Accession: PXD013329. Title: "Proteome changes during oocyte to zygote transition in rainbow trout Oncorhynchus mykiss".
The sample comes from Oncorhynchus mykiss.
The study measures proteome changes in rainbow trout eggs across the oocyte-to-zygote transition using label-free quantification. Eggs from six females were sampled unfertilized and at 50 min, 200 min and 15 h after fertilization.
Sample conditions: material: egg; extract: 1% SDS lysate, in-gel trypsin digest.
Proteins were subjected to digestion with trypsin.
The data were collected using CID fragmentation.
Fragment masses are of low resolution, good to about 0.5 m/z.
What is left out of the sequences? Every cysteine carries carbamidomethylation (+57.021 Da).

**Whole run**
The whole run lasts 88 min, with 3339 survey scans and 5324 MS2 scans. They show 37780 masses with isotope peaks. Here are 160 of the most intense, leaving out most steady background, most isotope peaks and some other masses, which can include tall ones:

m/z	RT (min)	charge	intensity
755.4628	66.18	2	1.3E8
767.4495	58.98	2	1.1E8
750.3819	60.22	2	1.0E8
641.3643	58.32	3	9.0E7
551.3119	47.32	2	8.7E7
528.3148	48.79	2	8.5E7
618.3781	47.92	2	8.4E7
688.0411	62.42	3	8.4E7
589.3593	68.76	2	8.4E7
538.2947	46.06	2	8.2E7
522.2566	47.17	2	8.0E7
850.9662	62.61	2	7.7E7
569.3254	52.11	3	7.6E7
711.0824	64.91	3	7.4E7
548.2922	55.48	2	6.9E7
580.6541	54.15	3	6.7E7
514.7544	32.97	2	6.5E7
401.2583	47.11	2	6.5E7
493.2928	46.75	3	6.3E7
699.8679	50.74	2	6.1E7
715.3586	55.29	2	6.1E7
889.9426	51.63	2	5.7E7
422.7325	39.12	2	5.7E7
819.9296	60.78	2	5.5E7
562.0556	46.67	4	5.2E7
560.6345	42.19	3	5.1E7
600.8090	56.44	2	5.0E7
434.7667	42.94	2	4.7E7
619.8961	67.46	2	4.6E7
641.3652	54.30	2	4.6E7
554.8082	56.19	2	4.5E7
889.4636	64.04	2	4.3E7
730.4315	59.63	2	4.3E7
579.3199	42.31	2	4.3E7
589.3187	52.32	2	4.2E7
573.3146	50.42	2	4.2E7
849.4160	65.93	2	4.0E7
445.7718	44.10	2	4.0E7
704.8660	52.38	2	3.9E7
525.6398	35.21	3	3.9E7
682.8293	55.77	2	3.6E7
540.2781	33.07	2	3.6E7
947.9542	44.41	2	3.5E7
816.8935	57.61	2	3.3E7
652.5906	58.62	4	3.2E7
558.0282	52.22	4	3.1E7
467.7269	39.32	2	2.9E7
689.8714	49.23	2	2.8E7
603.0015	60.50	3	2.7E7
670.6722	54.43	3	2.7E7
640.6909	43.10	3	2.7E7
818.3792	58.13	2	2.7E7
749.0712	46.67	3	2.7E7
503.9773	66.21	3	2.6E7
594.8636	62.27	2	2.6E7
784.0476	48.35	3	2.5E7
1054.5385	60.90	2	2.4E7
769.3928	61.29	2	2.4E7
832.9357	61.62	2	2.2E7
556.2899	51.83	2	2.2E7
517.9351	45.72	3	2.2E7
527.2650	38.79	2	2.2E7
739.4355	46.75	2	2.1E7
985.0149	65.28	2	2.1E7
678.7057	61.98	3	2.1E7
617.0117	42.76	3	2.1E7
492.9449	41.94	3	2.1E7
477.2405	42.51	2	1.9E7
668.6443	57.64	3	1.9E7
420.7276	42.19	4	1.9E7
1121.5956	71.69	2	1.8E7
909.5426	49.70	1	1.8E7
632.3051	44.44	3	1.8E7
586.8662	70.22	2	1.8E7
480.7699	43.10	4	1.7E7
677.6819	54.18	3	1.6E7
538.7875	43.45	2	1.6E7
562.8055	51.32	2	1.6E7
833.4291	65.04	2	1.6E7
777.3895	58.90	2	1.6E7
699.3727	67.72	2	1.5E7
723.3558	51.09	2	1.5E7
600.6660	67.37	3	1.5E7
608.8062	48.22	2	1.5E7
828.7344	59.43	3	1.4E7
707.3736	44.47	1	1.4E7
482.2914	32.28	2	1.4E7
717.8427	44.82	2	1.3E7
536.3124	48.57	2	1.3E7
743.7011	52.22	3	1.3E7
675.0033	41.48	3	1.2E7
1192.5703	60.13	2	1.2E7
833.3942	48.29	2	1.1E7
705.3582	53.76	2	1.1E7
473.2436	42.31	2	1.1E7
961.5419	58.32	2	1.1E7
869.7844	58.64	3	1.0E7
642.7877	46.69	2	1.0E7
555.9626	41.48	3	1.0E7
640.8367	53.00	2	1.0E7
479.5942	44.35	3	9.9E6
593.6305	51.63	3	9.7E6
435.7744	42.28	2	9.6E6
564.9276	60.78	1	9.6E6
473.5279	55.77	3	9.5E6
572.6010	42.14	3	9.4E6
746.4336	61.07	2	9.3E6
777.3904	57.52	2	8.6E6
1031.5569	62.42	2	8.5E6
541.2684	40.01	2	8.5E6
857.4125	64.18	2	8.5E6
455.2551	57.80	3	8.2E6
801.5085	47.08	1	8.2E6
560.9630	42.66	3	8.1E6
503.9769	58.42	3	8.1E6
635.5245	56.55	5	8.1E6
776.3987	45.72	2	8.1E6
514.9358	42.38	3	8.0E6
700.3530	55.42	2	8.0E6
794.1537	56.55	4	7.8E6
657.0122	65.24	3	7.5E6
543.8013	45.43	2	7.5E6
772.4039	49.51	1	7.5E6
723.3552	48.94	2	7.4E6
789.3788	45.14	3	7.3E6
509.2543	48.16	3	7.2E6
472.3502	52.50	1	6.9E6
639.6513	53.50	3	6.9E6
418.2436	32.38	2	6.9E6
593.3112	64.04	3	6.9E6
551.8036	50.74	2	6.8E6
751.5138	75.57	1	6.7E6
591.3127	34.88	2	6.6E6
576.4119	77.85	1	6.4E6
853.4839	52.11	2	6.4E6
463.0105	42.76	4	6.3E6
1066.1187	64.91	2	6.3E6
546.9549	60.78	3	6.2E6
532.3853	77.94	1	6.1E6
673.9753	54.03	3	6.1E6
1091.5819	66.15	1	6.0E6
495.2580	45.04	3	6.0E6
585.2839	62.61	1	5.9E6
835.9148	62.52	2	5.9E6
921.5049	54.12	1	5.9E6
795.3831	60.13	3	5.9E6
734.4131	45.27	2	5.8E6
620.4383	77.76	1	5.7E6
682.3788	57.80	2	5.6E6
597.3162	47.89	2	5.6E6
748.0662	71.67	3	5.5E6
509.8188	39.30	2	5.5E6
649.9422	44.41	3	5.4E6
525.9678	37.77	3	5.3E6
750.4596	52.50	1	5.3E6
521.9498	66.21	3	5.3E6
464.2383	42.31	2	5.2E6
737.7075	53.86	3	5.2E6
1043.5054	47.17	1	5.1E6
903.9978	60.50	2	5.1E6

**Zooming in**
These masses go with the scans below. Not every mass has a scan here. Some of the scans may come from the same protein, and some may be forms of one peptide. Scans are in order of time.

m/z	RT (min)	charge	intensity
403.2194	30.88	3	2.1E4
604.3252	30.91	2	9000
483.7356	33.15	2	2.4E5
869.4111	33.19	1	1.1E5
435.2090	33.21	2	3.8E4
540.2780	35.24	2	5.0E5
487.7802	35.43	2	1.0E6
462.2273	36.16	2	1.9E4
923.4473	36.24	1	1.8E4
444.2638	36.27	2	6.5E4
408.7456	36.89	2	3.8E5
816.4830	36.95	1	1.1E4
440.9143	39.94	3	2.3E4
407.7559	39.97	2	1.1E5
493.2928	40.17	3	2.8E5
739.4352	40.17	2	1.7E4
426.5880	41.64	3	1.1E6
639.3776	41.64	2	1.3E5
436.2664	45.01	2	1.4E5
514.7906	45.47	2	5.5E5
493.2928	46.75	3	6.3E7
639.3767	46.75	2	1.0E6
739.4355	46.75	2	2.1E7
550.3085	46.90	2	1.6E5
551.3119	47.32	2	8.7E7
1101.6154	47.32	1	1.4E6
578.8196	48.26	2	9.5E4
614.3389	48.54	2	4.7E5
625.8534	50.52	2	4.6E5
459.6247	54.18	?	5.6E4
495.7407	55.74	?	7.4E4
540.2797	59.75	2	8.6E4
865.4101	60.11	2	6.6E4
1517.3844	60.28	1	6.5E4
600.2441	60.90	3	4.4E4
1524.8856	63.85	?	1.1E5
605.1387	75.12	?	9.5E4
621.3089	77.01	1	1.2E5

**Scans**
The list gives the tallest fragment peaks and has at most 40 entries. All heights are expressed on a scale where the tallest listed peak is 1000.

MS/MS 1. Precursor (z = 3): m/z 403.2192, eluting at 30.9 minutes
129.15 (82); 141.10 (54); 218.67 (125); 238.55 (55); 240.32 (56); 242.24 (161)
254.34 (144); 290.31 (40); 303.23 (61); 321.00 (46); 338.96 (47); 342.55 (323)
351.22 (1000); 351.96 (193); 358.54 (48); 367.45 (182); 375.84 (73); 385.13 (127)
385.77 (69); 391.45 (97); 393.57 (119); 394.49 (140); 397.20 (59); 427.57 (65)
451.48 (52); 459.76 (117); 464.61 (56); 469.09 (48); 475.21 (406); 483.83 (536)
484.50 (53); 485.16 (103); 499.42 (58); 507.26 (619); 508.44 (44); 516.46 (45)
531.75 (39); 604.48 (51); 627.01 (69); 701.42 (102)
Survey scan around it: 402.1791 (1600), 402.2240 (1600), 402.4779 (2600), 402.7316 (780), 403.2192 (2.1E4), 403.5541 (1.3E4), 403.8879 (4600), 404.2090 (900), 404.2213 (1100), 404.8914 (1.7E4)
Peaks accounted for: 290.31: y2 +DR | 475.21: y4 +NA | 701.42: y6 +PE | 351.22: y6++ | 483.83: y9++ +PPA | 242.24: b2 +KL | 218.67: b4++ +PP | 507.26: b5 +A | 254.34: b5++ | 367.45: b7++ +PE | 459.76: b9++ +NA | 508.44: b5 13C
Plausible peptides:
1. KLPPAPENADR [near certain]

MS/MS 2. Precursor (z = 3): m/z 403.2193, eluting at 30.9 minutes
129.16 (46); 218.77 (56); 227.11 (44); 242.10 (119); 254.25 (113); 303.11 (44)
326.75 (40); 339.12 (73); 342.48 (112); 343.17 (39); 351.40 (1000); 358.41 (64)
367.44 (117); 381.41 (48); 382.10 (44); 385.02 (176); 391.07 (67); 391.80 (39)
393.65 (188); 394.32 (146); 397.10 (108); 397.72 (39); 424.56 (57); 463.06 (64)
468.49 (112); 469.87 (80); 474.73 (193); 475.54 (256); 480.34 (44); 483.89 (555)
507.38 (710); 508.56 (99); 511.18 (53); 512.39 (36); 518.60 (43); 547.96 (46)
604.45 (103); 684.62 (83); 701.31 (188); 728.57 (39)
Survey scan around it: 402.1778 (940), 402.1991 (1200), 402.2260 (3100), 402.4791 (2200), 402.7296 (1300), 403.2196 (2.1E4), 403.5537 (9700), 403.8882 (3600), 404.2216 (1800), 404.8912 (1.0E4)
Same precursor as scan 1 and at about the same time. The peaks in common include that scan's b2, b4++, b5, b5++, b7++, y6, y6++ and y9++.
Peaks accounted for: 701.31: y6 | 351.40: y6++ | 483.89: y9++ +PPA | 242.10: b2 +KL | 339.12: b3 +P | 218.77: b4++ +P | 507.38: b5 +A | 254.25: b5++ | 604.45: b6 +P | 367.44: b7++ +E | 343.17: y3-H2O | 474.73: y9-H2O++ | 508.56: b5 13C
Plausible peptides:
1. KLPPAPENADR [near certain]

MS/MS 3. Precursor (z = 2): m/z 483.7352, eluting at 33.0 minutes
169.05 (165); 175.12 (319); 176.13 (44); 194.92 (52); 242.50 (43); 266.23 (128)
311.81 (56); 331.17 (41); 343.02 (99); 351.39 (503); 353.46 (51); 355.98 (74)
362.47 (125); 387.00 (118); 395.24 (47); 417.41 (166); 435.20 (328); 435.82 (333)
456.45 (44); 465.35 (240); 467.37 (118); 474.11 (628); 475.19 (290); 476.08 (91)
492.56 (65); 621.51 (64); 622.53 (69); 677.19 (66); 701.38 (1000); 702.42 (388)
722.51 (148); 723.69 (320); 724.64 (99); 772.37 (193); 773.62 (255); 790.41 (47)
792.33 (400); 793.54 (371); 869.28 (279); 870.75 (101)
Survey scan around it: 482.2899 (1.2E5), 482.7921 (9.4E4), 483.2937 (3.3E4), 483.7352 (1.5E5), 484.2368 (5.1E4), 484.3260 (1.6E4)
Against scan 1, the neutral mass is about 241.18 Da lighter. Shared peaks include that scan's y6 and y6++. Moved by the same mass: scan 1's b5 to 266.23 (b3 here).
Peaks accounted for: 175.12: y1 +R | 701.38: y6 | 351.39: y6++ | 772.37: y7 +A | 387.00: y7++ | 869.28: y8 +P | 435.20: y8++ | 266.23: b3 +PPA | 677.19: b7 | 792.33: b8 +D | 702.42: y6 13C
Plausible peptides:
1. PPAPENADR [near certain]

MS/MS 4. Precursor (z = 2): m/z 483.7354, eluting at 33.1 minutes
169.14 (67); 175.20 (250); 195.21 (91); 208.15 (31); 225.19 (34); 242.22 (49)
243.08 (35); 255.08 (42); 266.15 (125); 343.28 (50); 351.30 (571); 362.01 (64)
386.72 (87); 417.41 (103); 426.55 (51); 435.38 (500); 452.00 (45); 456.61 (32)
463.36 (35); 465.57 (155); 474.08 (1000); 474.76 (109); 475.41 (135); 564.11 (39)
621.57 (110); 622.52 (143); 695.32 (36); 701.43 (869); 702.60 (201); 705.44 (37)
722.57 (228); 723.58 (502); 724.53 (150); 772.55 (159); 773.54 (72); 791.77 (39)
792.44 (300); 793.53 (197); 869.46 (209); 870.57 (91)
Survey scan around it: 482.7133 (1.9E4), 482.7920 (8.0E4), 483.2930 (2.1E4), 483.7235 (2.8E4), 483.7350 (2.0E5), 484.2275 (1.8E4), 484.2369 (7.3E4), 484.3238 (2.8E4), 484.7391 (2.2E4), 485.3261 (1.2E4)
Same precursor as scan 3 and at about the same time. Recurring here: that scan's b8, y1, y6, y6++, y7, y7++, y8 and y8++.
Peaks accounted for: 175.20: y1 +R | 701.43: y6 | 351.30: y6++ | 772.55: y7 +A | 386.72: y7++ | 869.46: y8 +P | 435.38: y8++ | 195.21: b2 +PP | 266.15: b3 +A | 792.44: b8 | 343.28: y3-H2O | 474.76: p-H2O++ | 702.60: y6 13C | 773.54: y7 13C | 793.53: b8 13C | 870.57: y8 13C
Plausible peptides:
1. PPAPENADR [near certain]

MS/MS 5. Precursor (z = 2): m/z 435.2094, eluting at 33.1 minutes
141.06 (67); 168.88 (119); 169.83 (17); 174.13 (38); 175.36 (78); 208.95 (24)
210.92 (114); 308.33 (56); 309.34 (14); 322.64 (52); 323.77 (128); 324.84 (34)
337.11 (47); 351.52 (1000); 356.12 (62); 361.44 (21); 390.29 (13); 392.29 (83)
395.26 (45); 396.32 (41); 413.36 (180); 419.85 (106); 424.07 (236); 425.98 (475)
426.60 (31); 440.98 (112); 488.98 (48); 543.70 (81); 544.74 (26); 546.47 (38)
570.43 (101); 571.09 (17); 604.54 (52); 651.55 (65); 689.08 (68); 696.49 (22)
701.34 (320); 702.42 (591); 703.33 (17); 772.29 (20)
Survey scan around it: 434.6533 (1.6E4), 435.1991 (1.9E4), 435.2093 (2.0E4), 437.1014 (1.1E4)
Against scan 3, the neutral mass is about 97.05 Da lighter. Shared peaks include that scan's y1, y6 and y6++. Shifted by that mass: scan 3's b3 to 168.88 (b2 here).
Peaks accounted for: 175.36: y1 +R | 361.44: y3 +AD | 701.34: y6 +PEN | 351.52: y6++ | 168.88: b2 +PA | 395.26: b4 +PE | 141.06: a2 | 425.98: p-H2O++
Plausible peptides:
1. PAPENADR [near certain]

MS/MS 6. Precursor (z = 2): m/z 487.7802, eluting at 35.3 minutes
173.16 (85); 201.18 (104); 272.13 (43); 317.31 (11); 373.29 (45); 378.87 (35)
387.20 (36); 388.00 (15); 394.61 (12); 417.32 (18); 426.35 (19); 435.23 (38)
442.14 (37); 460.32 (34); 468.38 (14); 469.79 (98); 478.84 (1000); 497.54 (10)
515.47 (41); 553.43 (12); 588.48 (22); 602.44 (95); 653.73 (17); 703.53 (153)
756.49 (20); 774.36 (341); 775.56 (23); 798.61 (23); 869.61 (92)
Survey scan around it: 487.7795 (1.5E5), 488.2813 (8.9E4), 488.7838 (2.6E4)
Peaks accounted for: 387.20: y4 | 515.47: y5 +K | 602.44: y6 +S | 703.53: y7 +T | 774.36: y8 +A | 201.18: b2 +SL | 373.29: b4 +AT | 460.32: b5 +S | 588.48: b6 +K | 798.61: b8 +PL | 869.61: b9 +A | 378.87: y8-H2O++ | 442.14: b5-H2O | 173.16: a2 | 478.84: p-H2O++ | 775.56: y8 13C
Plausible peptides:
1. SLATSKPLAS [near certain]

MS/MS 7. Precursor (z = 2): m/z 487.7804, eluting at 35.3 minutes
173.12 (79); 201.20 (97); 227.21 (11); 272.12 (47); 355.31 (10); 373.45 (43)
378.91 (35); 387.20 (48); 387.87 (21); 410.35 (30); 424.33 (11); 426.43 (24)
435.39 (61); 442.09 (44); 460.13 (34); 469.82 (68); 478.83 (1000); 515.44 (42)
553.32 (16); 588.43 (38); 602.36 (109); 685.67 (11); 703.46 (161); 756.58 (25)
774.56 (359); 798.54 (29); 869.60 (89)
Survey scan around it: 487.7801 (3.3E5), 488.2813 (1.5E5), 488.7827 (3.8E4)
Same precursor as scan 6 and at about the same time. The peaks in common include that scan's b6, b8, b9, y4, y5, y6, y7 and y8.
Peaks accounted for: 387.20: y4 | 515.44: y5 +K | 602.36: y6 +S | 703.46: y7 +T | 774.56: y8 +A | 387.87: y8++ | 201.20: b2 +SL | 373.45: b4 +AT | 460.13: b5 +S | 588.43: b6 +K | 798.54: b8 +PL | 869.60: b9 +A | 756.58: y8-H2O | 378.91: y8-H2O++ | 355.31: b4-H2O | 173.12: a2 | 478.83: p-H2O++
Plausible peptides:
1. SLATSKPLAS [near certain]

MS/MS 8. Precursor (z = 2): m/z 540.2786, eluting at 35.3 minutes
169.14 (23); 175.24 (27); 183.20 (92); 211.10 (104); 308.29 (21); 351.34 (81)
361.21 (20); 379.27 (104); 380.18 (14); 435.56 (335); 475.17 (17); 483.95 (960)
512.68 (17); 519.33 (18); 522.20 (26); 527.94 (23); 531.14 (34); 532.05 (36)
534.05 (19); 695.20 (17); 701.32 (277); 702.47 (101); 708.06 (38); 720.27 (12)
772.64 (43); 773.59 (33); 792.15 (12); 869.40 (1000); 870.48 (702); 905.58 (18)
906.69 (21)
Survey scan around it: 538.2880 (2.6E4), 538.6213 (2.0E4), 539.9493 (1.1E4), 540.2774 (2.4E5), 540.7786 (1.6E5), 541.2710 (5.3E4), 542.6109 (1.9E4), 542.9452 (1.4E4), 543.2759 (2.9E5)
Compared with scan 4, the neutral mass is about 113.09 Da heavier. The peaks in common include scan 4's y1, y6, y8 and y8++. Shifted by that mass: that scan's b2 to 308.29 (b3 here), b3 to 379.27 (b4 here).
Peaks accounted for: 175.24: y1 +R | 475.17: y4 +NAD | 701.32: y6 +PE | 869.40: y8 +PA | 435.56: y8++ | 483.95: y9++ +P | 211.10: b2 +LP | 308.29: b3 +P | 379.27: b4 +A | 183.20: a2 | 351.34: a4 or y6++ | 380.18: b4 13C | 870.48: y8 13C
Plausible peptides:
1. LPPAPENADR [near certain]

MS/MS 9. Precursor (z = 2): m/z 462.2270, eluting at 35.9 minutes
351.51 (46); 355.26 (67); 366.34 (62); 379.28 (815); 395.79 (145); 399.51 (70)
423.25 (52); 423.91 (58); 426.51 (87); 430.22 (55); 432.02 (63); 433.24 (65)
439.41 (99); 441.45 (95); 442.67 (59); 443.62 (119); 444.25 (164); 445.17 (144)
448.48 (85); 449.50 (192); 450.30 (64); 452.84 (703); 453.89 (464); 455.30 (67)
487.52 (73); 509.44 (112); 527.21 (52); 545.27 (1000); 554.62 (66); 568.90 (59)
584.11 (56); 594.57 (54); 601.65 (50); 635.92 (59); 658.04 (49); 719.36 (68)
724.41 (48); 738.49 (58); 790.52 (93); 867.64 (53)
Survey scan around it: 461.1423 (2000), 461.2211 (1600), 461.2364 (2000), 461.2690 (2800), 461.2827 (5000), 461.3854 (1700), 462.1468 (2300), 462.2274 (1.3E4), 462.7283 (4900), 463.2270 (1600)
Peaks accounted for: 545.27: y5 | 379.28: b4 | 719.36: b7 +PEN | 790.52: b8 +A | 430.22: y4-H2O | 527.21: y5-H2O | 448.48: y4 or a5 | 452.84: p-H2O++
Plausible peptides:
1. LPPAPENAD [very likely]

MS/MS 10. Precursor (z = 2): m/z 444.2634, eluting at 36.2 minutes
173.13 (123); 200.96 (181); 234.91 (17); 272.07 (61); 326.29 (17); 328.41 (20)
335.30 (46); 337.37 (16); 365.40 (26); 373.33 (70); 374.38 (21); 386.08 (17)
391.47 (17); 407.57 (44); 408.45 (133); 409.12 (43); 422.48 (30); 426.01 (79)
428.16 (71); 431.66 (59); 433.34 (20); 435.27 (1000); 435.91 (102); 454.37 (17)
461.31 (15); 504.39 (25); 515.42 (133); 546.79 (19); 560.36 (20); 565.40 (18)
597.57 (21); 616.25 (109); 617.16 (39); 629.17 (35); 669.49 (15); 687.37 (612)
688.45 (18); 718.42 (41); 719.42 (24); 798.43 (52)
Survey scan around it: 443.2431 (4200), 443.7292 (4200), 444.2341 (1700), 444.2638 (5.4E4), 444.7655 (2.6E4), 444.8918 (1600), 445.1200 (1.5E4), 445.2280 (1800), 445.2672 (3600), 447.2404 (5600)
Compared with scan 6, the neutral mass is about 87.03 Da lighter. The peaks in common include scan 6's b2, b4 and b8. Moved by the same mass: scan 6's y5 to 428.16 (y4 here), y6 to 515.42 (y5 here), y7 to 616.25 (y6 here), y8 to 687.37 (y7 here).
Peaks accounted for: 428.16: y4 | 515.42: y5 +S | 616.25: y6 +T | 687.37: y7 +A | 200.96: b2 +SL | 272.07: b3 +A | 373.33: b4 +T | 798.43: b8 | 173.13: a2 | 560.36: a6 | 435.27: p-H2O++ | 374.38: b4 13C | 617.16: y6 13C | 688.45: y7 13C
Plausible peptides:
1. SLATSKPLA [near certain]

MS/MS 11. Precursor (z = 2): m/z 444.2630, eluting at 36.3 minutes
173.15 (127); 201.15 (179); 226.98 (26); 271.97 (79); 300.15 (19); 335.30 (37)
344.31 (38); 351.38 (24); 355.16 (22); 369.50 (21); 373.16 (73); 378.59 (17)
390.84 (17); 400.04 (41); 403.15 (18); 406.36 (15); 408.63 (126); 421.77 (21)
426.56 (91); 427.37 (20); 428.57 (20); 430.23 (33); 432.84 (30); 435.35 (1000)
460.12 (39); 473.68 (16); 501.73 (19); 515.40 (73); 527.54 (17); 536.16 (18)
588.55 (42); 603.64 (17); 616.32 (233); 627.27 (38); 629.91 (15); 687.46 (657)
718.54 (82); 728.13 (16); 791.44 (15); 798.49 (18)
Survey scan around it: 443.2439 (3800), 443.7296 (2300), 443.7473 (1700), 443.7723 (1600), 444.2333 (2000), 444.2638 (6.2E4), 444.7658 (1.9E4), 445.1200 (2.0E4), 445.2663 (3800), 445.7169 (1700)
Same precursor as scan 10 and at about the same time. Recurring here: scan 10's b2, b4, y5, y6 and y7.
Peaks accounted for: 515.40: y5 | 616.32: y6 +T | 687.46: y7 +A | 344.31: y7++ | 201.15: b2 +SL | 373.16: b4 +AT | 460.12: b5 +S | 588.55: b6 +K | 355.16: b4-H2O | 173.15: a2 | 435.35: p-H2O++
Plausible peptides:
1. SLATSKPLA [near certain]

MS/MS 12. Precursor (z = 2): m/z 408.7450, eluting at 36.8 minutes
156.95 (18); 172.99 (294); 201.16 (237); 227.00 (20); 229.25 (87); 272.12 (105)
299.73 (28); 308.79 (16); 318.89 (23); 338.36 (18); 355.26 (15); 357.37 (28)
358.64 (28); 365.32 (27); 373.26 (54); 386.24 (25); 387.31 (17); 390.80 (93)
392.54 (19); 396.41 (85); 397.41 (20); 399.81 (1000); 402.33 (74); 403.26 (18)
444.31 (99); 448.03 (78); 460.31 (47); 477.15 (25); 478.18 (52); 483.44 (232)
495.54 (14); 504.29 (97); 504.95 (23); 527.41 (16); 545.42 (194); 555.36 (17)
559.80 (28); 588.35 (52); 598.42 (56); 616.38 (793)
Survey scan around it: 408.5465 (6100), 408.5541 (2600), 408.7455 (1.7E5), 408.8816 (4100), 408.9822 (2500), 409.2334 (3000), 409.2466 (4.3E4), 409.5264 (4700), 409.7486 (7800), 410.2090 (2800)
Compared with scan 11, the neutral mass is about 71.04 Da lighter. The peaks in common include that scan's b2, b4, b5 and b6. Shifted by that mass: scan 11's y5 to 444.31 (y4 here), y6 to 545.42 (y5 here), y7 to 616.38 (y6 here).
Peaks accounted for: 229.25: y2 +PL | 357.37: y3 +K | 444.31: y4 +S | 545.42: y5 +T | 616.38: y6 +A | 365.32: y7++ +L | 201.16: b2 +SL | 272.12: b3 +A | 373.26: b4 +T | 460.31: b5 +S | 588.35: b6 +K | 598.42: y6-H2O | 399.81: p-H2O++
Plausible peptides:
1. SLATSKPL [near certain]

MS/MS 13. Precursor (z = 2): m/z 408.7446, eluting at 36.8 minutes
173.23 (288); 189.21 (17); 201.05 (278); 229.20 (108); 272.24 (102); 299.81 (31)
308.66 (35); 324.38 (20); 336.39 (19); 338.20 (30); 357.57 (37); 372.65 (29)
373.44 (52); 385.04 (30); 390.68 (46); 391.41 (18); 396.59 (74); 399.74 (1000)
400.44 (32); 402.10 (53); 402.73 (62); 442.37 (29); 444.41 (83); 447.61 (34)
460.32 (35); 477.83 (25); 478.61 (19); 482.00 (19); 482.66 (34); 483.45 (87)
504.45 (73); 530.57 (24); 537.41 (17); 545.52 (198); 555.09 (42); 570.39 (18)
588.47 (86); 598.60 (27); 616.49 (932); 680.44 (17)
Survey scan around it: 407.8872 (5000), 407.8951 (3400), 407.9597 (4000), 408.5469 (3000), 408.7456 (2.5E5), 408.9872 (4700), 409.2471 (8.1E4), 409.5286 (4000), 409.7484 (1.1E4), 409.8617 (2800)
The same precursor as scan 12 and at about the same time. Shared peaks include that scan's b3, b4, b5, b6, y2, y4, y5 and y6.
Peaks accounted for: 229.20: y2 +PL | 444.41: y4 +SK | 545.52: y5 +T | 616.49: y6 +A | 201.05: b2 +SL | 272.24: b3 +A | 373.44: b4 +T | 460.32: b5 +S | 588.47: b6 +K | 598.60: y6-H2O | 442.37: b5-H2O | 173.23: a2 | 399.74: p-H2O++
Plausible peptides:
1. SLATSKPL [near certain]

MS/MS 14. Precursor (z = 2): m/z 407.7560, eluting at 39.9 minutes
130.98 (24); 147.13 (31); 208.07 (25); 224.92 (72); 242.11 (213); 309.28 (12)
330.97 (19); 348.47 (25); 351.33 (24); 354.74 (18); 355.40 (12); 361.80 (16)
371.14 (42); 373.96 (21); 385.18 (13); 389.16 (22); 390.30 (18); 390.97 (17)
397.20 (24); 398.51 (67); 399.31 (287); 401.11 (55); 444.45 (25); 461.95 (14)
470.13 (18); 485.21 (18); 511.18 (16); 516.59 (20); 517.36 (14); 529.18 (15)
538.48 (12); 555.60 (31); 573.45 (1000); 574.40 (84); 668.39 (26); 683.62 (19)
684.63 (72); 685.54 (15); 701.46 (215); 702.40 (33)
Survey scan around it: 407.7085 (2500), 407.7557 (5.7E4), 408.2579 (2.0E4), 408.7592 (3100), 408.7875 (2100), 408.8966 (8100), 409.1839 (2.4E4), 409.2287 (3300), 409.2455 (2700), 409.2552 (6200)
Peaks accounted for: 147.13: y1 +K | 444.45: y4 +ALL | 573.45: y5 +E | 701.46: y6 +Q | 351.33: y6++ | 242.11: b2 +IQ | 371.14: b3 +E | 668.39: b6 +ALL | 574.40: y5 13C | 702.40: y6 13C
Plausible peptides:
1. IQEALLK [near certain]

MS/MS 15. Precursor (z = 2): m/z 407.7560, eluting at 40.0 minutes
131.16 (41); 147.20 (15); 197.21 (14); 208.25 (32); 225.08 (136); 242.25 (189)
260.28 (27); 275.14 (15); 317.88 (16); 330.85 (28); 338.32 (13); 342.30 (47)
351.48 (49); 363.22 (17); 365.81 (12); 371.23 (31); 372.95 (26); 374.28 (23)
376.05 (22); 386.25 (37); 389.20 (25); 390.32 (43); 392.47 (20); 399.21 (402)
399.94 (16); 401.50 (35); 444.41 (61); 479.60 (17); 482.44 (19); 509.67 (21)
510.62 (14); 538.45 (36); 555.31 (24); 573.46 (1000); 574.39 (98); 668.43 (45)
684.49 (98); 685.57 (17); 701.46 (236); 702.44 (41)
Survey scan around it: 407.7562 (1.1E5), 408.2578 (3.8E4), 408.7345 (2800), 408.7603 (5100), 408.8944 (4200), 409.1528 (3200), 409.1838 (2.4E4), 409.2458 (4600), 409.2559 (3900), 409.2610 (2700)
Same precursor as scan 14 and at about the same time. Recurring here: scan 14's b3, b6, y1, y4, y5 and y6.
Peaks accounted for: 147.20: y1 +K | 260.28: y2 +L | 444.41: y4 +AL | 573.46: y5 +E | 701.46: y6 +Q | 371.23: b3 +IQE | 555.31: b5 +AL | 668.43: b6 +L | 684.49: y6-NH3 | 225.08: b2-NH3 | 538.45: b5-NH3 | 242.25: b2 or y2-H2O | 399.21: p-H2O++ | 574.39: y5 13C | 685.57: y6-NH3 13C | 702.44: y6 13C
Plausible peptides:
1. IQEALLK [near certain]

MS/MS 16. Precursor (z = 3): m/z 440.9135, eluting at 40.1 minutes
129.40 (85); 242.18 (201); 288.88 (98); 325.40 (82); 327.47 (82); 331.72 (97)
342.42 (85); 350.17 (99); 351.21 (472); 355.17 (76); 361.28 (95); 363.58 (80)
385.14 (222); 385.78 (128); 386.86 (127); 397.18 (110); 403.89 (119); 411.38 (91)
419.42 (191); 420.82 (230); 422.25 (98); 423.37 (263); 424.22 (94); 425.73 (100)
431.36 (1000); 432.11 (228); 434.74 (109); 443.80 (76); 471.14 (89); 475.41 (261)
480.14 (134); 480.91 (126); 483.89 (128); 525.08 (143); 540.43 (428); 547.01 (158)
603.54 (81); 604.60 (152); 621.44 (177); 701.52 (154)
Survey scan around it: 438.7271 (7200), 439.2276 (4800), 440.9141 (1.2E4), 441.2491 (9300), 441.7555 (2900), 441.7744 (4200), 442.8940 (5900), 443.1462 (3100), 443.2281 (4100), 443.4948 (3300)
Against scan 2, this peptide measures about 113.08 Da heavier. Shared peaks include that scan's y6, y6++ and y9++. Shifted by that mass: scan 2's b2 to 355.17 (b3 here).
Peaks accounted for: 361.28: y3 +ADR | 475.41: y4 +N | 701.52: y6 +PE | 351.21: y6++ | 483.89: y9++ +PPA | 540.43: y10++ +L | 242.18: b2 +LK | 355.17: b3 +L | 327.47: a3 | 604.60: y11++ or y5
Plausible peptides:
1. LKLPPAPENADR [near certain]

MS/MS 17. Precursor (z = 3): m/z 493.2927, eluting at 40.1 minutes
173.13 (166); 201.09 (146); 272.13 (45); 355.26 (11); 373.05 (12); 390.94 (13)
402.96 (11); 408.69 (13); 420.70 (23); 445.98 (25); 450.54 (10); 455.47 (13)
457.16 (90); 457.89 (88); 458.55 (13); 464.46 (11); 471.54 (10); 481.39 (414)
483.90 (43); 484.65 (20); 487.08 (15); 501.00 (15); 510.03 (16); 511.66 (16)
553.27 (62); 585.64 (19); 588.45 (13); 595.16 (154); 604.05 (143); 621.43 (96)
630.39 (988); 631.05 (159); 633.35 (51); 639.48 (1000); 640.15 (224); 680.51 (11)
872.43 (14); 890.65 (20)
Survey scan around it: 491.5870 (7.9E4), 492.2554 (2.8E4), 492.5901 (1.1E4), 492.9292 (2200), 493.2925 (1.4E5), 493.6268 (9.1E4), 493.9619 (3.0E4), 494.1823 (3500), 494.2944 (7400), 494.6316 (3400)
Compared with scan 7, this peptide measures about 503.31 Da heavier. Shared peaks include that scan's b2. Shifted by that mass, divided by the ion's charge: that scan's y4 to 890.65 (y8 here), y8++ to 639.48 (y12++ here).
Peaks accounted for: 890.65: y8 | 445.98: y8++ | 553.27: y10++ +SK | 604.05: y11++ +T | 639.48: y12++ +A | 201.09: b2 +SL | 272.13: b3 +A | 630.39: y12-H2O++ | 420.70: y12-H2O+++ | 173.13: a2 | 595.16: y11-H2O++ or y11-NH3++
Plausible peptides:
1. SLATSKPLASIYVK [very likely]

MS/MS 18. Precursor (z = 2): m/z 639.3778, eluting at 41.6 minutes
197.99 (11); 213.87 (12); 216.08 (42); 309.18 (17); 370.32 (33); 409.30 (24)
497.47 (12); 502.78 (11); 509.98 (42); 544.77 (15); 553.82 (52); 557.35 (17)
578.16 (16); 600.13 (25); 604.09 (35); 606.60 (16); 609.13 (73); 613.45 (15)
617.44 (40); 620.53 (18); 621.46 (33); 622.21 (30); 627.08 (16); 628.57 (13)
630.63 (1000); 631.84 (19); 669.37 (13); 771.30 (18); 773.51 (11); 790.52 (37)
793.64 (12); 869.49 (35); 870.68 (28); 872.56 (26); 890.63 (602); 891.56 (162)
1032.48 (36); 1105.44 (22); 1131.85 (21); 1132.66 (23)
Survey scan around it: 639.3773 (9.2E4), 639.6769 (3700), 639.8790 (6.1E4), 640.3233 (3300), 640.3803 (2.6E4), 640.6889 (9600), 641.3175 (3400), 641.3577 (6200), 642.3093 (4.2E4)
Peaks accounted for: 409.30: y3 +YVK | 609.13: y5 +SI | 890.63: y8 +PLA | 509.98: y9++ +K | 604.09: y11++ +TS | 669.37: b7 | 869.49: b9 +SI | 1032.48: b10 +Y | 1131.85: b11 +V | 872.56: y8-H2O | 370.32: b4-H2O | 630.63: p-H2O++ | 891.56: y8 13C
Plausible peptides:
1. ATSKPLASIYVK [near certain]

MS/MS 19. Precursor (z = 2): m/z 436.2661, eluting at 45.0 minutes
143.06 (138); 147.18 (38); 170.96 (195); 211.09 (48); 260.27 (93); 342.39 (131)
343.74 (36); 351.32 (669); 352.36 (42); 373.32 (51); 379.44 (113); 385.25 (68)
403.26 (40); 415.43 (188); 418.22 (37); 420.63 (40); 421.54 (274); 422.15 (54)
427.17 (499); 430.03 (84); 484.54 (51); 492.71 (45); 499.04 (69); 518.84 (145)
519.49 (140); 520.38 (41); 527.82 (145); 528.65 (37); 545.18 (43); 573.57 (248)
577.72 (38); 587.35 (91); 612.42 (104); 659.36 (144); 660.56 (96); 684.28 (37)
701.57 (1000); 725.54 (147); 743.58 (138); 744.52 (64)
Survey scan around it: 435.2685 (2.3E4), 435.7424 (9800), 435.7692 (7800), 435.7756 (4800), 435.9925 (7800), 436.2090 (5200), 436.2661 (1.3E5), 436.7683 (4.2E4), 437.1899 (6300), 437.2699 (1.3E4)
Relative to scan 14, this peptide measures about 57.02 Da heavier. The peaks in common include that scan's y1, y5, y6 and y6++. Shifted by that mass: that scan's b6 to 725.54 (b7 here).
Peaks accounted for: 147.18: y1 +K | 260.27: y2 +L | 373.32: y3 +L | 573.57: y5 +EA | 701.57: y6 +Q | 351.32: y6++ | 170.96: b2 +GI | 612.42: b6 | 725.54: b7 +L | 342.39: y6-H2O++ | 143.06: a2 | 427.17: p-H2O++
Plausible peptides:
1. GIQEALLK [near certain]

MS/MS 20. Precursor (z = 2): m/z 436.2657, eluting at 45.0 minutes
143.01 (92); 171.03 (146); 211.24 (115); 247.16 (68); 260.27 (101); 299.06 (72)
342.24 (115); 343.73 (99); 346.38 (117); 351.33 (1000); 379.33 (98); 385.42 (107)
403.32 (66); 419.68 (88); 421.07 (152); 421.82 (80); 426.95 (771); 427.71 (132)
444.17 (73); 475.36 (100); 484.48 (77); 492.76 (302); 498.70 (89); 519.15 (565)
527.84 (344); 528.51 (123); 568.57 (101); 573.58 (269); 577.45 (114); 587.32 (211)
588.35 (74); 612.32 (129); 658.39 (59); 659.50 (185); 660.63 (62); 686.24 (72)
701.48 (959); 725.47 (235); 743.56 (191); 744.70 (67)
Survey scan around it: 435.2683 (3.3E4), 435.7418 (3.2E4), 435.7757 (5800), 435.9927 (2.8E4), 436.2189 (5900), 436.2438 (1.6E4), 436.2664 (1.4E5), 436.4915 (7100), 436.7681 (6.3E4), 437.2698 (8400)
The same precursor as scan 19 and at about the same time. Recurring here: scan 19's b2, b6, b7, y2, y6 and y6++.
Peaks accounted for: 260.27: y2 +LK | 701.48: y6 | 351.33: y6++ | 171.03: b2 +GI | 612.32: b6 | 725.47: b7 +L | 426.95: p-H2O++
Plausible peptides:
1. GIQEALLK [near certain]

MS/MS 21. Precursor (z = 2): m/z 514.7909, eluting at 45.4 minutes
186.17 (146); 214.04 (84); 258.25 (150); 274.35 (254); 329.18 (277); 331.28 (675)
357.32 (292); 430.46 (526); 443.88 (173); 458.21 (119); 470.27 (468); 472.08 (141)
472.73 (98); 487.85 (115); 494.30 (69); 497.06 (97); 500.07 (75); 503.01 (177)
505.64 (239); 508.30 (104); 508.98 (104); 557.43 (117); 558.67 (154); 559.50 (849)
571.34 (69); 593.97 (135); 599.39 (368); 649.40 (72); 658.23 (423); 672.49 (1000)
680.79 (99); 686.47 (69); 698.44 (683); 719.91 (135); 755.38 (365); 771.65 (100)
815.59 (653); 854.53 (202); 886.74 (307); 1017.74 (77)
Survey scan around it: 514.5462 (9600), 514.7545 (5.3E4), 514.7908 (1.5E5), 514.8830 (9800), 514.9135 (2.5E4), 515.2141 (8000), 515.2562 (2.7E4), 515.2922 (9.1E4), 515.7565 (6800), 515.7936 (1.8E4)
Peaks accounted for: 274.35: y2 +VR | 331.28: y3 +G | 430.46: y4 +V | 559.50: y5 +E | 672.49: y6 +L | 771.65: y7 +V | 886.74: y8 +D | 443.88: y8++ | 258.25: b3 +AAD | 357.32: b4 +V | 470.27: b5 +L | 599.39: b6 +E | 698.44: b7 +V | 755.38: b8 +G | 854.53: b9 +V | 329.18: a4 | 571.34: a6 | 505.64: p-H2O++
Plausible peptides:
1. AADVLEVGVR [near certain]

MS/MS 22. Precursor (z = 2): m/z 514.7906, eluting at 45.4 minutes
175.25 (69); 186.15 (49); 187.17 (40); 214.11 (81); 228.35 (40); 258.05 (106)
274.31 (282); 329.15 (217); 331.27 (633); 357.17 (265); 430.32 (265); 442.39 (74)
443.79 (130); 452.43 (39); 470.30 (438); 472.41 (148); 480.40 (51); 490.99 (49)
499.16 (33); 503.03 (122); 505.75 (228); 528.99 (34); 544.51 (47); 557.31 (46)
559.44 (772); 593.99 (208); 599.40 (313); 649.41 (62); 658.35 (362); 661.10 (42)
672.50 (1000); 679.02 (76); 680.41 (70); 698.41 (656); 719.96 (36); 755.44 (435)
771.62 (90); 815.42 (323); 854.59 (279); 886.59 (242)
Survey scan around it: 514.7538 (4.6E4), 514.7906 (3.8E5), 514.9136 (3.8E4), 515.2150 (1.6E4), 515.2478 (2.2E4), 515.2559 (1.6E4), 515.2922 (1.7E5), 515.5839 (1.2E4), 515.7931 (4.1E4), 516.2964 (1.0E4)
Same precursor as scan 21 and at about the same time. The peaks in common include scan 21's y2, y3, y4, y5, y6, y7, y8 and y8++.
Peaks accounted for: 175.25: y1 +R | 274.31: y2 +V | 331.27: y3 +G | 430.32: y4 +V | 559.44: y5 +E | 672.50: y6 +L | 771.62: y7 +V | 886.59: y8 +D | 443.79: y8++ | 258.05: b3 +AAD | 357.17: b4 +V | 470.30: b5 +L | 599.40: b6 +E | 698.41: b7 +V | 755.44: b8 +G | 854.59: b9 +V | 452.43: b5-H2O | 680.41: b7-H2O | 442.39: a5 | 505.75: p-H2O++
Plausible peptides:
1. AADVLEVGVR [near certain]

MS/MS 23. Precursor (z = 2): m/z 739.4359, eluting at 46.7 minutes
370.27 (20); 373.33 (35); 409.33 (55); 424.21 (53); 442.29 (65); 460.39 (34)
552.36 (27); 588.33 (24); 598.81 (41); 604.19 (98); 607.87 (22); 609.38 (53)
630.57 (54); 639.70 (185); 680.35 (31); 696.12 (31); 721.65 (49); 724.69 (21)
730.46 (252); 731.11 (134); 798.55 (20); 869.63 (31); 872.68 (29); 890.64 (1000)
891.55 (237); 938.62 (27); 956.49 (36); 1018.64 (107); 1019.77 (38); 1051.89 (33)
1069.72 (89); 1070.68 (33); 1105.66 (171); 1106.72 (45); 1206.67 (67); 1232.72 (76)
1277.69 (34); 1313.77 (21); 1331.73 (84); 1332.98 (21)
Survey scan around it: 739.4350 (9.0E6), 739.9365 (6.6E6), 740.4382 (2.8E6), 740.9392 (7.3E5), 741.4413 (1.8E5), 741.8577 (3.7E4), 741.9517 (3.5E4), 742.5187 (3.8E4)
Same neutral mass as scan 17, in a different charge state, but 7 min later. Shared peaks include that scan's y8, y11++ and y12++.
Peaks accounted for: 409.33: y3 +YVK | 609.38: y5 +SI | 680.35: y6 +A | 890.64: y8 +PL | 1018.64: y9 +K | 1105.66: y10 +S | 1206.67: y11 +T | 604.19: y11++ | 1277.69: y12 +A | 639.70: y12++ | 696.12: y13++ +L | 373.33: b4 | 460.39: b5 +S | 588.33: b6 +K | 798.55: b8 +PL | 869.63: b9 +A | 956.49: b10 +S | 1069.72: b11 +I | 1232.72: b12 +Y | 1331.73: b13 +V | 872.68: y8-H2O | 442.29: b5-H2O | 938.62: b10-H2O | 1313.77: b13-H2O | 730.46: p-H2O++ | 891.55: y8 13C | 1019.77: y9 13C | 1070.68: b11 13C | 1106.72: y10 13C
Plausible peptides:
1. SLATSKPLASIYVK [near certain]

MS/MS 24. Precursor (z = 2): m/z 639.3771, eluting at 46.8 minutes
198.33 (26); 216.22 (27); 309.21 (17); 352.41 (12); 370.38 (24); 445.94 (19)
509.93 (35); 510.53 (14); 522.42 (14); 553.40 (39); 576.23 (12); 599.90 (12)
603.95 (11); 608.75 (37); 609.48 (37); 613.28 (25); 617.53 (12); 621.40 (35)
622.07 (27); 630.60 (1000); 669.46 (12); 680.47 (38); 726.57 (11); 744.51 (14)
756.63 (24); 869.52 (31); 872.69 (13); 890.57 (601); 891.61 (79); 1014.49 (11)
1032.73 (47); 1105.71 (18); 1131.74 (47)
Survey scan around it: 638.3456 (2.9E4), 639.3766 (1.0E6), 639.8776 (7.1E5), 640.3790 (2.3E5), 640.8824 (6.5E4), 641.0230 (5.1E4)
Same precursor as scan 18, but 5 min later. Recurring here: that scan's b7, b9, b10, b11, y5, y8 and y9++.
Peaks accounted for: 522.42: y4 | 609.48: y5 +S | 680.47: y6 +A | 890.57: y8 +PL | 509.93: y9++ +K | 553.40: y10++ +S | 669.46: b7 | 756.63: b8 +S | 869.52: b9 +I | 1032.73: b10 +Y | 1131.74: b11 +V | 370.38: b4-H2O | 630.60: p-H2O++ | 891.61: y8 13C
Plausible peptides:
1. ATSKPLASIYVK [near certain]

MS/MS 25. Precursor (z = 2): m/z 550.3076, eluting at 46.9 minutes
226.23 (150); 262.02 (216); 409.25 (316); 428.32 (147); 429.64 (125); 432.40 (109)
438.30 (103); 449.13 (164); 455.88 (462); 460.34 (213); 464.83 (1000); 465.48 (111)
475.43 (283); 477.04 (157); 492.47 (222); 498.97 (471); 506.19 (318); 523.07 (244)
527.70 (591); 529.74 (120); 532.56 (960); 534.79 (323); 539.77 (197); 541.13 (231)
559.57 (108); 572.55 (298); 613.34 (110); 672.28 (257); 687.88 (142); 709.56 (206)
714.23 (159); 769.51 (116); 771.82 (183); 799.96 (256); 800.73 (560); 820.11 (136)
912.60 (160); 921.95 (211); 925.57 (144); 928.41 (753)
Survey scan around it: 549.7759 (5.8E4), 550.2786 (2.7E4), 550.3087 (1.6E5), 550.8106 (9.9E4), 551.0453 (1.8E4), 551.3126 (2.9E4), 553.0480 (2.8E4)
Compared with scan 21, the neutral mass is about 71.03 Da heavier. Recurring here: that scan's y6. Moved by the same mass: that scan's b4 to 428.32 (b5 here), b7 to 769.51 (b8 here), b9 to 925.57 (b10 here).
Peaks accounted for: 672.28: y6 | 428.32: b5 | 769.51: b8 +LEV | 925.57: b10 +GV | 523.07: b6-H2O
Plausible peptides:
1. AAADVLEVGVR [toss-up]

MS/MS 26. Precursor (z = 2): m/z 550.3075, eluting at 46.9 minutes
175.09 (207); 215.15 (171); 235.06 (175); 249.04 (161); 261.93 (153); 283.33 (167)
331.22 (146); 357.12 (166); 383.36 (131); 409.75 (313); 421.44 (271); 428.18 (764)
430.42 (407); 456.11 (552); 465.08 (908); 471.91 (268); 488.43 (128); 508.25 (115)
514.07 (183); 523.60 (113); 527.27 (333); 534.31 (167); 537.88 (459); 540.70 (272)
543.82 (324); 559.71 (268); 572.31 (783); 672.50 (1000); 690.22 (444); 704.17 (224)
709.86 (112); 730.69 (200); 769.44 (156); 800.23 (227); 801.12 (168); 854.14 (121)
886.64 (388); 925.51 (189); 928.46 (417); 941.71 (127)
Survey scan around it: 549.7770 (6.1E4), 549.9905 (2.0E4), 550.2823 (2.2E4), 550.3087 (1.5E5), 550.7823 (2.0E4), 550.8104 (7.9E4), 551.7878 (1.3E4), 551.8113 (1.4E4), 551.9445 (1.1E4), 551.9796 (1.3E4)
Against scan 21, this peptide measures about 71.03 Da heavier. Recurring here: that scan's y3, y4, y6 and y8. Shifted by that mass: scan 21's b4 to 428.18 (b5 here), b7 to 769.44 (b8 here), b9 to 925.51 (b10 here).
Peaks accounted for: 175.09: y1 +R | 331.22: y3 +GV | 430.42: y4 +V | 672.50: y6 +LE | 886.64: y8 +DV | 428.18: b5 | 769.44: b8 +LEV | 925.51: b10 +GV
Plausible peptides:
1. AAADVLEVGVR [near certain]

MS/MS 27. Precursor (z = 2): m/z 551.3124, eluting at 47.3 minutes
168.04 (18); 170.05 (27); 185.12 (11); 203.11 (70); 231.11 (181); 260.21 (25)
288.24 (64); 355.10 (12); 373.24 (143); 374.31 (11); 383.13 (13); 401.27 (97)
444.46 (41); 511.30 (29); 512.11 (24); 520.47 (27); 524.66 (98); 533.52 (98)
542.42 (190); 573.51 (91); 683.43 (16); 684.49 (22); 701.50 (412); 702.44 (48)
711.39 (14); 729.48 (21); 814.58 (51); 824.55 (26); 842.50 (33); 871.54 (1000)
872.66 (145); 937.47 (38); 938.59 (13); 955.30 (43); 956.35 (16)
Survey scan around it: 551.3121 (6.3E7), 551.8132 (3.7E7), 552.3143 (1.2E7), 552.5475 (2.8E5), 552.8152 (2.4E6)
Compared with scan 19, this peptide measures about 230.09 Da heavier. The peaks in common include scan 19's y5 and y6. Shifted by that mass: scan 19's b2 to 401.27 (b4 here), b6 to 842.50 (b8 here).
Peaks accounted for: 444.46: y4 | 573.51: y5 +E | 701.50: y6 +Q | 871.54: y8 +GI | 231.11: b2 +TE | 288.24: b3 +G | 401.27: b4 +I | 729.48: b7 +QEA | 842.50: b8 +L | 683.43: y6-H2O | 684.49: y6-NH3 | 511.30: b5-H2O | 711.39: b7-H2O | 824.55: b8-H2O | 937.47: b9-H2O | 203.11: a2 | 373.24: y3 or a4 | 542.42: p-H2O++ | 702.44: y6 13C | 872.66: y8 13C
Plausible peptides:
1. TEGIQEALLK [near certain]

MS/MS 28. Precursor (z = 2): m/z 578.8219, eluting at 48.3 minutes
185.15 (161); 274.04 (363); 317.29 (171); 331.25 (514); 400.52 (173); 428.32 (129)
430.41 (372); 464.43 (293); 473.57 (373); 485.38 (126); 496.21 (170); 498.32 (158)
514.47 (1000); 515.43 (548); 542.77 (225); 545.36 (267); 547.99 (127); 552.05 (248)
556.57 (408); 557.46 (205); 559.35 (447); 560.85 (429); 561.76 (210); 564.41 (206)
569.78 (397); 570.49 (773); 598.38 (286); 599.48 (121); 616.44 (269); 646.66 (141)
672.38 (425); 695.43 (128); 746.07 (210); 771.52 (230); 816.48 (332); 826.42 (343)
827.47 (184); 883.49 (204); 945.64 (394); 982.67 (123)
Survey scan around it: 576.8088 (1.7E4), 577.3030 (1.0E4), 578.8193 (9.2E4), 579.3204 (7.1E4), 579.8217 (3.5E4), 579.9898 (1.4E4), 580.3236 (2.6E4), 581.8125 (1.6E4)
Compared with scan 26, the neutral mass is about 57.03 Da heavier. The peaks in common include scan 26's y3, y4 and y6. Moved by the same mass: that scan's b5 to 485.38 (b6 here), b8 to 826.42 (b9 here), b10 to 982.67 (b11 here).
Peaks accounted for: 274.04: y2 +VR | 331.25: y3 +G | 430.41: y4 +V | 559.35: y5 +E | 672.38: y6 +L | 771.52: y7 +V | 485.38: b6 | 598.38: b7 +L | 826.42: b9 +EV | 883.49: b10 +G | 982.67: b11 +V | 569.78: p-H2O++ | 599.48: b7 13C | 827.47: b9 13C
Plausible peptides:
1. GAAADVLEVGVR [near certain]

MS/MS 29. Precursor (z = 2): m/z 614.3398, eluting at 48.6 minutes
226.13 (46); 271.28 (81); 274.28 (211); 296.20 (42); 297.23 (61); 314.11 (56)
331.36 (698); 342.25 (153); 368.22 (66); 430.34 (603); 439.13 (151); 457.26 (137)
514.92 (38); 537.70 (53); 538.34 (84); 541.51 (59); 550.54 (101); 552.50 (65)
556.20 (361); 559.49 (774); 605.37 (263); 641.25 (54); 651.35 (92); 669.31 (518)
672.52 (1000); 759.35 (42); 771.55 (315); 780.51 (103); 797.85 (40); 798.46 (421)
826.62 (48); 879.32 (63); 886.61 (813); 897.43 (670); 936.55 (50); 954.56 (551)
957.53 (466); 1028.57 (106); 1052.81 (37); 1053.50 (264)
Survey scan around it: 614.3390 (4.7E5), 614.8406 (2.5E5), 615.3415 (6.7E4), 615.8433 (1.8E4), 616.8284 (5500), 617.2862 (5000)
Against scan 28, the neutral mass is about 71.04 Da heavier. Shared peaks include scan 28's y2, y3, y4, y5, y6 and y7. Shifted by that mass: that scan's b6 to 556.20 (b7 here), b7 to 669.31 (b8 here), b9 to 897.43 (b10 here), b10 to 954.56 (b11 here), b11 to 1053.50 (b12 here).
Peaks accounted for: 274.28: y2 +VR | 331.36: y3 +G | 430.34: y4 +V | 559.49: y5 +E | 672.52: y6 +L | 771.55: y7 +V | 886.61: y8 +D | 957.53: y9 +A | 1028.57: y10 +A | 514.92: y10++ | 550.54: y11++ +A | 271.28: b4 | 342.25: b5 +A | 457.26: b6 +D | 556.20: b7 +V | 669.31: b8 +L | 798.46: b9 +E | 897.43: b10 +V | 954.56: b11 +G | 1053.50: b12 +V | 439.13: b6-H2O | 538.34: b7-H2O | 651.35: b8-H2O | 780.51: b9-H2O | 879.32: b10-H2O | 936.55: b11-H2O | 605.37: p-H2O++
Plausible peptides:
1. AGAAADVLEVGVR [near certain]

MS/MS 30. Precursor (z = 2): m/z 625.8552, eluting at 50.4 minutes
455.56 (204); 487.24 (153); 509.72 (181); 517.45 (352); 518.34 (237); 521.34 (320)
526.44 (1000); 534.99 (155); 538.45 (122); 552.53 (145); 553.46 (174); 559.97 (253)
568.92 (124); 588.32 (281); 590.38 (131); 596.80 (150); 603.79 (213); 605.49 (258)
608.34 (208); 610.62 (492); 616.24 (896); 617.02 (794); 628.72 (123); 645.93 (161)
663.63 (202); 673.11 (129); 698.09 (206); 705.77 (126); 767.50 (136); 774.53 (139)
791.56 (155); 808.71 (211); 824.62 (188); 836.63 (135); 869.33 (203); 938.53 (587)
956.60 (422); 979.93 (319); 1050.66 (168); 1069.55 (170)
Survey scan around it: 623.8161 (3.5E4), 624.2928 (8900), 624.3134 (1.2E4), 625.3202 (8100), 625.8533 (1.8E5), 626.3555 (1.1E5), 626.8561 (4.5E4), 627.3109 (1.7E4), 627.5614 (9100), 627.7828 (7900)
Relative to scan 23, this peptide measures about 227.16 Da lighter. Shared peaks include that scan's b6, b10 and b11. Shifted by that mass: that scan's y8 to 663.63 (y6 here), y9 to 791.56 (y7 here), y11 to 979.93 (y9 here), y12 to 1050.66 (y10 here).
Peaks accounted for: 663.63: y6 | 791.56: y7 +K | 979.93: y9 +TS | 1050.66: y10 +A | 588.32: b6 | 956.60: b10 | 1069.55: b11 +I | 774.53: y7-NH3 | 938.53: b10-H2O
Plausible peptides:
1. SLATSKPLASIY [near certain]

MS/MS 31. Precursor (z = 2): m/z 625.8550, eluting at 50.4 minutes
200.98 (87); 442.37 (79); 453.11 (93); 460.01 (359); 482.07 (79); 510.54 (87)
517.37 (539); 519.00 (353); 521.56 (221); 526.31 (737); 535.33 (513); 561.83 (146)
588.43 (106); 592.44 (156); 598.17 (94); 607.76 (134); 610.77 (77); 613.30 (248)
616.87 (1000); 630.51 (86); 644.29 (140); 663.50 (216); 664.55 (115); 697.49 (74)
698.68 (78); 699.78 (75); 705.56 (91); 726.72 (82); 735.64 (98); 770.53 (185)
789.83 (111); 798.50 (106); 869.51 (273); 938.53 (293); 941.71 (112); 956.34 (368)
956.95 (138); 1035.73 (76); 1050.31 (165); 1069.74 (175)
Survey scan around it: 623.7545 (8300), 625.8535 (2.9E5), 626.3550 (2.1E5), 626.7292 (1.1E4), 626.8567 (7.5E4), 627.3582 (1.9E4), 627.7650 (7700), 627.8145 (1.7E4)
Same precursor as scan 30 and at about the same time. The peaks in common include scan 30's b6, b10, b11 and y6.
Peaks accounted for: 453.11: y4 | 663.50: y6 +PL | 200.98: b2 +SL | 460.01: b5 +ATS | 588.43: b6 +K | 798.50: b8 +PL | 869.51: b9 +A | 956.34: b10 +S | 1069.74: b11 +I | 535.33: b11++ | 442.37: b5-H2O | 938.53: b10-H2O | 770.53: a8 | 616.87: p-H2O++ | 664.55: y6 13C
Plausible peptides:
1. SLATSKPLASIY [near certain]

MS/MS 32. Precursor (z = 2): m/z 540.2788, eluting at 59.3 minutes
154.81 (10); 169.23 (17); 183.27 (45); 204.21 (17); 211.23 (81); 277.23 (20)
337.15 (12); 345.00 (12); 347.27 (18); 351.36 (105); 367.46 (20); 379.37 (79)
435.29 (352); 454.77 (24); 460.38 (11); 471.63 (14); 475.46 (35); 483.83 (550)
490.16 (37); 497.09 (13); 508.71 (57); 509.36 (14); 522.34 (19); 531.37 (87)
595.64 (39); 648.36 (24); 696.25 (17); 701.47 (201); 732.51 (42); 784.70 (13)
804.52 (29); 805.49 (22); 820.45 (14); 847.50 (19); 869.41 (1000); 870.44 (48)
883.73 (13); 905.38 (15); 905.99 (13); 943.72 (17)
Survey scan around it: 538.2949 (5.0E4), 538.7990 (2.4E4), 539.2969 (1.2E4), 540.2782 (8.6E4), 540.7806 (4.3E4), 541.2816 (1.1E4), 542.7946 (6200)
The same precursor as scan 8, but 24 min later. Shared peaks include scan 8's b2, b4, y4, y6, y8, y8++ and y9++.
Peaks accounted for: 475.46: y4 | 701.47: y6 +PE | 869.41: y8 +PA | 435.29: y8++ | 483.83: y9++ +P | 211.23: b2 +LP | 379.37: b4 +PA | 183.27: a2 | 351.36: a4 or y6++ | 531.37: p-H2O++ | 870.44: y8 13C
Plausible peptides:
1. LPPAPENADR [near certain]

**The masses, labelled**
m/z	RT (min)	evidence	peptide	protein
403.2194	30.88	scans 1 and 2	KLPPAPENADR	vtg1
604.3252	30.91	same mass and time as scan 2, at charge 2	KLPPAPENADR	vtg1
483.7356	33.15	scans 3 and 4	PPAPENADR	vtg1
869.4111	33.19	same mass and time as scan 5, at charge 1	PAPENADR	vtg1
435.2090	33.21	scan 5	PAPENADR	vtg1
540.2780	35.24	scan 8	LPPAPENADR	vtg1
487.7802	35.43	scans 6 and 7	SLATSKPLAS	vtg1
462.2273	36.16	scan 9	LPPAPENAD	vtg1
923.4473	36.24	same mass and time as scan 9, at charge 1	LPPAPENAD	vtg1
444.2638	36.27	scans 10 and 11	SLATSKPLA	vtg1
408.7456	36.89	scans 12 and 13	SLATSKPL	vtg1
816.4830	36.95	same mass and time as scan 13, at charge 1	SLATSKPL	vtg1
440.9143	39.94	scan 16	LKLPPAPENADR	vtg1
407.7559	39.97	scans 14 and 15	IQEALLK	vtg1
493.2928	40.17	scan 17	SLATSKPLASIYVK	vtg1
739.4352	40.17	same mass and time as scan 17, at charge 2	SLATSKPLASIYVK	vtg1
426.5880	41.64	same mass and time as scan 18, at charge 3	ATSKPLASIYVK	vtg1
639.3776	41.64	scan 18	ATSKPLASIYVK	vtg1
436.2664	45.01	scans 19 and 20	GIQEALLK	vtg1
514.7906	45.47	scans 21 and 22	AADVLEVGVR	vtg1
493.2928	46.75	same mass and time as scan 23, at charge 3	SLATSKPLASIYVK	vtg1
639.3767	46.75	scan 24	ATSKPLASIYVK	vtg1
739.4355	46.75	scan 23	SLATSKPLASIYVK	vtg1
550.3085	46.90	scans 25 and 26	AAADVLEVGVR	vtg1
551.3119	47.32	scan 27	TEGIQEALLK	vtg1
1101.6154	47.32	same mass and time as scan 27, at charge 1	TEGIQEALLK	vtg1
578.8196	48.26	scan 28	GAAADVLEVGVR	vtg1
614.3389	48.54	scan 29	AGAAADVLEVGVR	vtg1
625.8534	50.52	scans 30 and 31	SLATSKPLASIY	vtg1
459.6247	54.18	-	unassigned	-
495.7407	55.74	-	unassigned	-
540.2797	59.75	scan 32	LPPAPENADR	vtg1
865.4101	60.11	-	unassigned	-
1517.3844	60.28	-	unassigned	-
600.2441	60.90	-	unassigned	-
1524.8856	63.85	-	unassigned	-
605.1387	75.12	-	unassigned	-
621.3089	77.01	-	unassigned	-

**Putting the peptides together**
- Scans 1, 2, 3, 4, 5, 6, 7, 8, 9, 10, 11, 12, 13, 14, 15, 16, 17, 18, 19, 20, 21, 22, 23, 24, 26, 27, 28, 29, 30, 31 and 32: 19 peptides of Vitellogenin (vtg1, Q92093). These scans cover residues 671-703 and 719-732 of its 1659 residues. Scan 25 may belong here too.